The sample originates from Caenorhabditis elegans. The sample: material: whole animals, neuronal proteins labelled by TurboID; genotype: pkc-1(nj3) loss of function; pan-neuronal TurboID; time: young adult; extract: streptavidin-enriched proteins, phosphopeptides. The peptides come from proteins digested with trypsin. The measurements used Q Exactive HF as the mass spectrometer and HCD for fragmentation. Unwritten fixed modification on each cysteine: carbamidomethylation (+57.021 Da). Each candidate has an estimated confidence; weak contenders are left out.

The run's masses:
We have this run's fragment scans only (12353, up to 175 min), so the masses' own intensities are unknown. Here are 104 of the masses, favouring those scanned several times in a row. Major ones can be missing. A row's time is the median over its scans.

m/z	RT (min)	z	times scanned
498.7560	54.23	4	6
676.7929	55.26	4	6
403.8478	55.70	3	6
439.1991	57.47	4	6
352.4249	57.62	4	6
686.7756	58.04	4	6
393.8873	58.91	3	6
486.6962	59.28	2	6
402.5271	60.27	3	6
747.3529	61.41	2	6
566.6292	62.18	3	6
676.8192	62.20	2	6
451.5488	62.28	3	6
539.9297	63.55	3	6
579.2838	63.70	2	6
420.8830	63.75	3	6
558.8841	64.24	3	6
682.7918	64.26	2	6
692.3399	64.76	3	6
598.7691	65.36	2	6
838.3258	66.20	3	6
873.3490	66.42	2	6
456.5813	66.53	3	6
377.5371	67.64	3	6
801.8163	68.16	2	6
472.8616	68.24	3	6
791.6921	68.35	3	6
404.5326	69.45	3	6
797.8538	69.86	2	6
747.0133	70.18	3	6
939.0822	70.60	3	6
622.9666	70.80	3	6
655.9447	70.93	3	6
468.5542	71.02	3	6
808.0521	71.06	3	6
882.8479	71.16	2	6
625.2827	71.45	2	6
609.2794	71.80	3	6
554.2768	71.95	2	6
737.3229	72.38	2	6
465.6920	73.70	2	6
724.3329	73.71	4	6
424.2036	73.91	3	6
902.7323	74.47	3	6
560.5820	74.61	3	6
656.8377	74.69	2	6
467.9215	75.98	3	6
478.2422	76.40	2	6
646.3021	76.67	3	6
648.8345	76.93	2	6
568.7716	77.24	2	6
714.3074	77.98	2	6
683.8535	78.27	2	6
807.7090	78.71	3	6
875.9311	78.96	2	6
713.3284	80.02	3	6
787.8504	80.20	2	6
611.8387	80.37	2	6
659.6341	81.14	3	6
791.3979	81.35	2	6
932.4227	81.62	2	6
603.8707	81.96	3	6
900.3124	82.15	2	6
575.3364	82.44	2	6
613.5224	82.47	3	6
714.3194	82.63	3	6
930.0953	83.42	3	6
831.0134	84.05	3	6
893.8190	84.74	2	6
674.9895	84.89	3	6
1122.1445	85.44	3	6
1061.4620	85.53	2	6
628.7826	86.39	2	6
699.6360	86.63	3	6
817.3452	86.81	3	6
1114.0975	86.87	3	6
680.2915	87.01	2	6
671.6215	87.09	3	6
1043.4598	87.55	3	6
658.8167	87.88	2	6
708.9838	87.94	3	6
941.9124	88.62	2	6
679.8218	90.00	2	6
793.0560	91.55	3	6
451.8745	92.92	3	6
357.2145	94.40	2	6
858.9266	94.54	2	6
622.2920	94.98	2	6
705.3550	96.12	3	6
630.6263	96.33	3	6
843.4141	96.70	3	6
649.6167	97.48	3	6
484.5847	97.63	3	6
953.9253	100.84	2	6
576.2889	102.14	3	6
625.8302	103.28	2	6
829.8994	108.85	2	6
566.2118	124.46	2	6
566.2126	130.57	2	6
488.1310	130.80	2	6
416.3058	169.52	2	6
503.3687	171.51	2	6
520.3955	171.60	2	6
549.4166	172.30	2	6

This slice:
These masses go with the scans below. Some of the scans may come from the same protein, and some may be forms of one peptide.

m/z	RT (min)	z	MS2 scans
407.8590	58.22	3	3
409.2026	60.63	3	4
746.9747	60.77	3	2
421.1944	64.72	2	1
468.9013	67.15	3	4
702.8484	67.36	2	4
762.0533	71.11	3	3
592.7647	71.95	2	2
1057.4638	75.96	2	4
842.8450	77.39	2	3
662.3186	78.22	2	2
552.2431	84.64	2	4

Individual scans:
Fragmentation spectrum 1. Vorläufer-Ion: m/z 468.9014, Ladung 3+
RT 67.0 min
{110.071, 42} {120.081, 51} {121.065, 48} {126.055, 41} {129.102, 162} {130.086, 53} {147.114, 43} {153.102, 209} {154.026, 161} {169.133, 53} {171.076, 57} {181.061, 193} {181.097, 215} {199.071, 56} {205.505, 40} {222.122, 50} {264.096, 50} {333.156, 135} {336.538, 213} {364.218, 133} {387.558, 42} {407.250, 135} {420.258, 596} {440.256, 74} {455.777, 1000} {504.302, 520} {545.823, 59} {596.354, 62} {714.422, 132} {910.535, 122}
Shortlist:
* EST[Phospho]PPVGRPLGSK, 80%
* ES[Phospho]TPPVGRPLGSK, 20%
The site of the modification is ambiguous.
Source protein: RNA polymerase II subunit A C-terminal domain phosphatase (fcp-1, Q95QG8)
Fragment matches, taking the likeliest candidate:
y9++ 455.78
y10++ 504.30
y10+++ 336.54
y1-H2O+ 129.10
y8++ 407.25
y7+ 714.42
y9+ 910.54
y11-H3PO4++ 545.82
b2-H2O+ 199.07
y1-NH3+ 130.09
y1+ 147.11

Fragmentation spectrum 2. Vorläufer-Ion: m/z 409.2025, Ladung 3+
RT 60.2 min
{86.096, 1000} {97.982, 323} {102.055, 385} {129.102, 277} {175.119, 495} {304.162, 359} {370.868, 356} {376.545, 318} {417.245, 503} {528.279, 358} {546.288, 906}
Shortlist:
* KRES[Phospho]VELER, 99%
Source protein: RRM domain-containing protein (CELE_H05C05.1, H2L0A8)
Fragment matches:
immonium L/I 86.10
y4+ 546.29
y3+ 417.25
y1+ 175.12
immonium E 102.06
y2+ 304.16
y4-H2O+ 528.28
precursor-H3PO4+++ 376.55

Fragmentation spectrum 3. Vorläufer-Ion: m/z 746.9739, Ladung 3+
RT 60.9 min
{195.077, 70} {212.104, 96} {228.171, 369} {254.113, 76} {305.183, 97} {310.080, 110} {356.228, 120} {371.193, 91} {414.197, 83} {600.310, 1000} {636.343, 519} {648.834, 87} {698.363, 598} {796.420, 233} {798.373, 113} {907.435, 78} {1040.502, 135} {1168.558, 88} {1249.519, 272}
Shortlist:
* AAS[Phospho]PSPVSSENNNTS[Phospho]PPHSAK, 15%
* AAS[Phospho]PS[Phospho]PVSSENNNTSPPHSAK, 15%
* AASPS[Phospho]PVSSENNNTS[Phospho]PPHSAK, 5%
The site of the modification is ambiguous.
Source protein: Putative glycerophosphocholine phosphodiesterase GPCPD1 homolog 2 (gpcp-2, Q10003), if the peptide is right
Fragment matches, taking the likeliest candidate:
y6+ 636.34
b3+ 310.08
y3+ 305.18
b3-H3PO4+ 212.10

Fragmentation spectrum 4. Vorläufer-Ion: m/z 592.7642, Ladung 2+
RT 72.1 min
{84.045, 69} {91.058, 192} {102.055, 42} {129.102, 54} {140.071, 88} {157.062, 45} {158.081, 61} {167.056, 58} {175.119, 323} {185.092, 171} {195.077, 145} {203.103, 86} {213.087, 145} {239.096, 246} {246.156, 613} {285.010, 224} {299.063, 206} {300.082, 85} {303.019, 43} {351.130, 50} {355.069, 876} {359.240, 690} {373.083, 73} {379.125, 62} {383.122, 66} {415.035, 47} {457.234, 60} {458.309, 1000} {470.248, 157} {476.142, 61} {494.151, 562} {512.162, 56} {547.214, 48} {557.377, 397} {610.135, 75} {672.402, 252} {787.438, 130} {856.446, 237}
Shortlist:
* ETS[Phospho]DDVVIAR, 85%
* ET[Phospho]SDDVVIAR, 10%
The site of the modification is ambiguous.
Source protein: Cytokinesis defective protein 7 (cyk-7, P34325)
Fragment matches, taking the likeliest candidate:
y4+ 458.31
y3+ 359.24
y2+ 246.16
y5+ 557.38
y1+ 175.12
y6+ 672.40
y8-H3PO4+ 856.45
b2-H2O+ 213.09
y7+ 787.44
a2+ 203.10
b5-H2O+ 610.14
immonium E-H2O 84.05
a1+ 102.06

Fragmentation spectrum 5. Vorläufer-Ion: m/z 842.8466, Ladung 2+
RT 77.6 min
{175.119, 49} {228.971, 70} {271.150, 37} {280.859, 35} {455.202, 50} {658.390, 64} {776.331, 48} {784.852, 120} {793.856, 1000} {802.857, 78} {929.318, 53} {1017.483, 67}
Shortlist:
* GRGS[Phospho]DDDEDELLQR, 90%
Source protein: Nipped-B-like protein scc-2 (scc-2, Q95XZ5)
Fragment matches:
precursor-H3PO4++ 793.86
y8+ 1017.48
y5+ 658.39
b9-H3PO4+ 929.32
b5-H3PO4+ 455.20
y1+ 175.12
b3+ 271.15

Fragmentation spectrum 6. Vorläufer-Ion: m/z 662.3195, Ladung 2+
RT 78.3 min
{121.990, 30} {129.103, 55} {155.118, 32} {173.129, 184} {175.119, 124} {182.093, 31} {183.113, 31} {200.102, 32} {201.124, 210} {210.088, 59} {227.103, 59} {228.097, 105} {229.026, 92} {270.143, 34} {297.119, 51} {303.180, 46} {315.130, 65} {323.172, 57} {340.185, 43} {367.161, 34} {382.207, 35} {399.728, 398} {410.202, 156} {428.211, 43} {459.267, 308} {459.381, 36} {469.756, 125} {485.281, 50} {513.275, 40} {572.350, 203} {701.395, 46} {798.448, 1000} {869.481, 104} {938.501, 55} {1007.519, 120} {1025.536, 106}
Shortlist:
* LSSS[Phospho]APELGVQR, 90%
* LSS[Phospho]SAPELGVQR, 5%
The site of the modification is ambiguous.
Source protein: IRK_C domain-containing protein (irk-3, A0A1C3NSK2)
Fragment matches, taking the likeliest candidate:
y7+ 798.45
y7++ 399.73
y4+ 459.27
b2+ 201.12
y5+ 572.35
a2+ 173.13
y9-H3PO4++ 469.76
y1+ 175.12
y10-H3PO4+ 1025.54
y8+ 869.48
int. PE 227.10
y9-H3PO4+ 938.50
y2+ 303.18
y6+ 701.40
b5-H3PO4+ 428.21
int. PEL 340.19
y10-H3PO4++ 513.28
b3-H2O+ 270.14
b2-H2O+ 183.11

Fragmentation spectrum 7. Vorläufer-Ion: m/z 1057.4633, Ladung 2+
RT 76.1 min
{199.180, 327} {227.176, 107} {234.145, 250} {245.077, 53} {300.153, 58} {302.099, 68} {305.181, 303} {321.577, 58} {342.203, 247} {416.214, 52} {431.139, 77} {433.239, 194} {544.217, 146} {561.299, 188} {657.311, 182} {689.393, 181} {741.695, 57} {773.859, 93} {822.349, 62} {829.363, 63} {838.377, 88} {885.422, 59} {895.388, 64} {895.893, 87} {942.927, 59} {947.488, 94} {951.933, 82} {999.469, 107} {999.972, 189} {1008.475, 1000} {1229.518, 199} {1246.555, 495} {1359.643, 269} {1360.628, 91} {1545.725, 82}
Shortlist:
* ILDEGEIDS[Phospho]DEEKQQASK, 99%
Source protein: Small Nuclear RNA (snRNA) Associated protein (sna-2, Q94050)
Fragment matches:
precursor-H3PO4++ 1008.48
y11-H3PO4+ 1246.56
a2+ 199.18
y3+ 305.18
y12-H3PO4+ 1359.64
y2+ 234.15
b3+ 342.20
y10+ 1229.52
y4+ 433.24
y5+ 561.30
b6+ 657.31
y6+ 689.39
b2+ 227.18
y8+ 947.49
y16-H3PO4++ isotope 895.89
y14-H3PO4+ 1545.73
y17-H3PO4++ 951.93
int. DEGE 431.14
int. DEG 302.10
y16-H3PO4++ 895.39
y14++ 822.35
b8+ 885.42
int. GEI 300.15
int. DE 245.08
y4-NH3+ 416.21

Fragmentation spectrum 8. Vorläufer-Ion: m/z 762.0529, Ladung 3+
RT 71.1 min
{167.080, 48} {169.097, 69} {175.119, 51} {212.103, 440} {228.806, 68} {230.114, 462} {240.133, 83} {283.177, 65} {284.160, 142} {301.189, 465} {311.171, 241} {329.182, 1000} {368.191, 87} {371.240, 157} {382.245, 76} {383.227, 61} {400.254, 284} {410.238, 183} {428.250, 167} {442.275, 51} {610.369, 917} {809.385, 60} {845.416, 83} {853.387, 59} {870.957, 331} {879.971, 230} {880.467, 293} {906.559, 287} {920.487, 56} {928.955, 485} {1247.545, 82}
Shortlist:
* GTAVVPAAGASQGGSS[Phospho]PAKPAAPVR, 65%
* GTAVVPAAGASQGGS[Phospho]SPAKPAAPVR, 15%
* GTAVVPAAGAS[Phospho]QGGSSPAKPAAPVR, 10%
The site of the modification is ambiguous.
Source protein: C-CAP/cofactor C-like domain-containing protein (cas-1, Q95YA9)
Fragment matches, taking the likeliest candidate:
b4+ 329.18
y6+ 610.37
y20++ 928.96
a4+ 301.19
b3+ 230.11
b3-H2O+ 212.10
y20-H3PO4++ isotope 880.47
y9+ 906.56
a5+ 400.25
b4-H2O+ 311.17
y20-H3PO4++ 879.97
b5-H2O+ 410.24
b5+ 428.25
y3+ 371.24
int. PAAGA 368.19
int. PAA 240.13
int. PA 169.10
y17++ 809.39
y1+ 175.12
y4+ 442.28

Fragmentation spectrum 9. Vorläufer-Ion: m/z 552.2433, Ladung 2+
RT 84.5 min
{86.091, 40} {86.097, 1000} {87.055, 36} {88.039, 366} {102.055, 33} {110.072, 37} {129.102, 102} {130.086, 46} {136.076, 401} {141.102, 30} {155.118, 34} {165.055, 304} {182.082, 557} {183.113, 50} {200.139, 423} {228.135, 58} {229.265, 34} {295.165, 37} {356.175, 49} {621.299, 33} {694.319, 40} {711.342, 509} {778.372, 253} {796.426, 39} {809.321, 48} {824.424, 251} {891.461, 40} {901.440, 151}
Shortlist:
* NIS[Phospho]REELY, 99%
Source protein: MARVEL domain-containing protein (CELE_K04G2.9, Q21228)
Fragment matches:
immonium L/I 86.10
y1+ 182.08
b6-H3PO4+ 711.34
a2+ 200.14
immonium Y 136.08
y6-H3PO4+ 778.37
b7-H3PO4+ 824.42
b2+ 228.14
b6-H3PO4++ 356.18
b6+ 809.32
y7-H3PO4+ 891.46
y2+ 295.17
a1+ 87.06
immonium E 102.06

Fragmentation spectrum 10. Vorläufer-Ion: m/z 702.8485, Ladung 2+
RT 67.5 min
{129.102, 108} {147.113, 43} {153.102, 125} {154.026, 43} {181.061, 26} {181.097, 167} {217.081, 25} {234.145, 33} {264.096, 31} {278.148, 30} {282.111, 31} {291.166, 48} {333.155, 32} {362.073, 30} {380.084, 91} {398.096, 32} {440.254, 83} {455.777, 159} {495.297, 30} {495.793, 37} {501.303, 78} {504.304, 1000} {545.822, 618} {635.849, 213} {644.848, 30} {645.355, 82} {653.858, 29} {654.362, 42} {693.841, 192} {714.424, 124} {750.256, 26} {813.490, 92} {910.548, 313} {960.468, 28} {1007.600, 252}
Shortlist:
* EST[Phospho]PPVGRPLGSK, 99%
Source protein: RNA polymerase II subunit A C-terminal domain phosphatase (fcp-1, Q95QG8)
Fragment matches:
y10++ 504.30
y11-H3PO4++ 545.82
y9+ 910.55
y10+ 1007.60
precursor-H2O++ 693.84
y9++ 455.78
y7+ 714.42
y1-H2O+ 129.10
y8+ 813.49
b3-H2O+ 380.08
y5+ 501.30
y3+ 291.17
y1+ 147.11
precursor-H3PO4++ isotope 654.36
y10-NH3++ 495.79
y2+ 234.15
b3+ 398.10
y10-H2O++ 495.30
precursor-H3PO4++ 653.86
b2+ 217.08

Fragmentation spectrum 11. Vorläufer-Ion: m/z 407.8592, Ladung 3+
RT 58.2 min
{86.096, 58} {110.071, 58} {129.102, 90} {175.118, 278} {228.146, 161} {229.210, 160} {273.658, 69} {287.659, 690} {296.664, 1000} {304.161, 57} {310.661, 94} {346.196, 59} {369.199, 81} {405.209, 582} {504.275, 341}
Shortlist:
* RAPES[Phospho]PVTER, 99%
Source protein: Phosphatidate cytidylyltransferase (cdgs-1, P53439)
Fragment matches:
y3+ 405.21
y4+ 504.28
y1+ 175.12
b2+ 228.15
b6-H3PO4++ 310.66
y2+ 304.16

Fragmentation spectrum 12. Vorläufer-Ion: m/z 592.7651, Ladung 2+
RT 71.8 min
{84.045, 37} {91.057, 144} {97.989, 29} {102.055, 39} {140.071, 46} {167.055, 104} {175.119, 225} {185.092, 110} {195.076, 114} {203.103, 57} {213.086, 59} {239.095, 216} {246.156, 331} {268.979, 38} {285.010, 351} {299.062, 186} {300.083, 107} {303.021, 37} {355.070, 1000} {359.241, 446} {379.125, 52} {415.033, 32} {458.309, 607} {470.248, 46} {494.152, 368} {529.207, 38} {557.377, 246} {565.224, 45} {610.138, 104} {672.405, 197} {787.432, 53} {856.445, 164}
Same precursor as scan 4 and at about the same time. Shared peaks include that scan's y1+, y2+, y3+, y4+, y5+, y6+ and y7+.
Shortlist:
* ETS[Phospho]DDVVIAR, 85%
* ET[Phospho]SDDVVIAR, 10%
The site of the modification is ambiguous.
Source protein: Cytokinesis defective protein 7 (cyk-7, P34325)
Fragment matches, taking the likeliest candidate:
y4+ 458.31
y3+ 359.24
y2+ 246.16
y5+ 557.38
y1+ 175.12
y6+ 672.41
b5-H2O+ 610.14
b2-H2O+ 213.09
a2+ 203.10
y7+ 787.43
a1+ 102.06
immonium E-H2O 84.05

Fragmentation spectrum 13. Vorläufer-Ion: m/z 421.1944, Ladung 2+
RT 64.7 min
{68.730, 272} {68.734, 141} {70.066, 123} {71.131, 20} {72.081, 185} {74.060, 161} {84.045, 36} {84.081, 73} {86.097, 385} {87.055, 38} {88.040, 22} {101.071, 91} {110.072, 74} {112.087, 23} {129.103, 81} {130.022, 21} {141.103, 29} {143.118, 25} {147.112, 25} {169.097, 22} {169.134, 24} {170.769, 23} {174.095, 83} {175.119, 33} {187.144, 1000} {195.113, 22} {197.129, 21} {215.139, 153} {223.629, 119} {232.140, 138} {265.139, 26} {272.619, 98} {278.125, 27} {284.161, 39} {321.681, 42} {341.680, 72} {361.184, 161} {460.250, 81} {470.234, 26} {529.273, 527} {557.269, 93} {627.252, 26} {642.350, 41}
Shortlist:
* TLS[Phospho]VEGR, 99%
Source protein: sphinganine-1-phosphate aldolase (spl-3, Q966E7)
Fragment matches:
a2+ 187.14
y5-H3PO4+ 529.27
immonium L/I 86.10
immonium V 72.08
a1+ 74.06
y3+ 361.18
b2+ 215.14
y2+ 232.14
y4+ 460.25
y6-H3PO4++ 321.68
y6-H3PO4+ 642.35
b3-H3PO4+ 284.16
immonium E-H2O 84.05
y1+ 175.12
y5-H3PO4++ 265.14
y5+ 627.25
immonium R-NH3 112.09
b2-H2O+ 197.13

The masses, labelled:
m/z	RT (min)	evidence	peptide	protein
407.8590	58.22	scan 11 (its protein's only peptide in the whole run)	RAPES[Phospho]PVTER	cdgs-1 (rests on one peptide)
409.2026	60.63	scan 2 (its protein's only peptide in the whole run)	KRES[Phospho]VELER	RRM domain-containing protein (H2L0A8) (rests on one peptide)
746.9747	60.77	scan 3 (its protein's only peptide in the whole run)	AAS[Phospho]PSPVSSENNNTS[Phospho]PPHSAK (only a guess)	gpcp-2, if the peptide is right (rests on one peptide)
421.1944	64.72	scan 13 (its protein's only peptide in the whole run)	TLS[Phospho]VEGR	spl-3 (rests on one peptide)
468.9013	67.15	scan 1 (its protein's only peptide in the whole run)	EST[Phospho]PPVGRPLGSK (site uncertain)	fcp-1 (rests on one peptide)
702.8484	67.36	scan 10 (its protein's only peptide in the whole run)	EST[Phospho]PPVGRPLGSK	fcp-1 (rests on one peptide)
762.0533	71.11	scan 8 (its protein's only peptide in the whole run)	GTAVVPAAGASQGGSS[Phospho]PAKPAAPVR (site uncertain)	cas-1 (rests on one peptide)
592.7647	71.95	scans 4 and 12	ETS[Phospho]DDVVIAR (site uncertain)	cyk-7
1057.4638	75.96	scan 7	ILDEGEIDS[Phospho]DEEKQQASK	sna-2
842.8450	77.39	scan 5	GRGS[Phospho]DDDEDELLQR	scc-2
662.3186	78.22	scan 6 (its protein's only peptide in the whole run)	LSSS[Phospho]APELGVQR (site uncertain)	irk-3 (rests on one peptide)
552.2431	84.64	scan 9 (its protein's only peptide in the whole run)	NIS[Phospho]REELY	MARVEL domain-containing protein (Q21228) (rests on one peptide)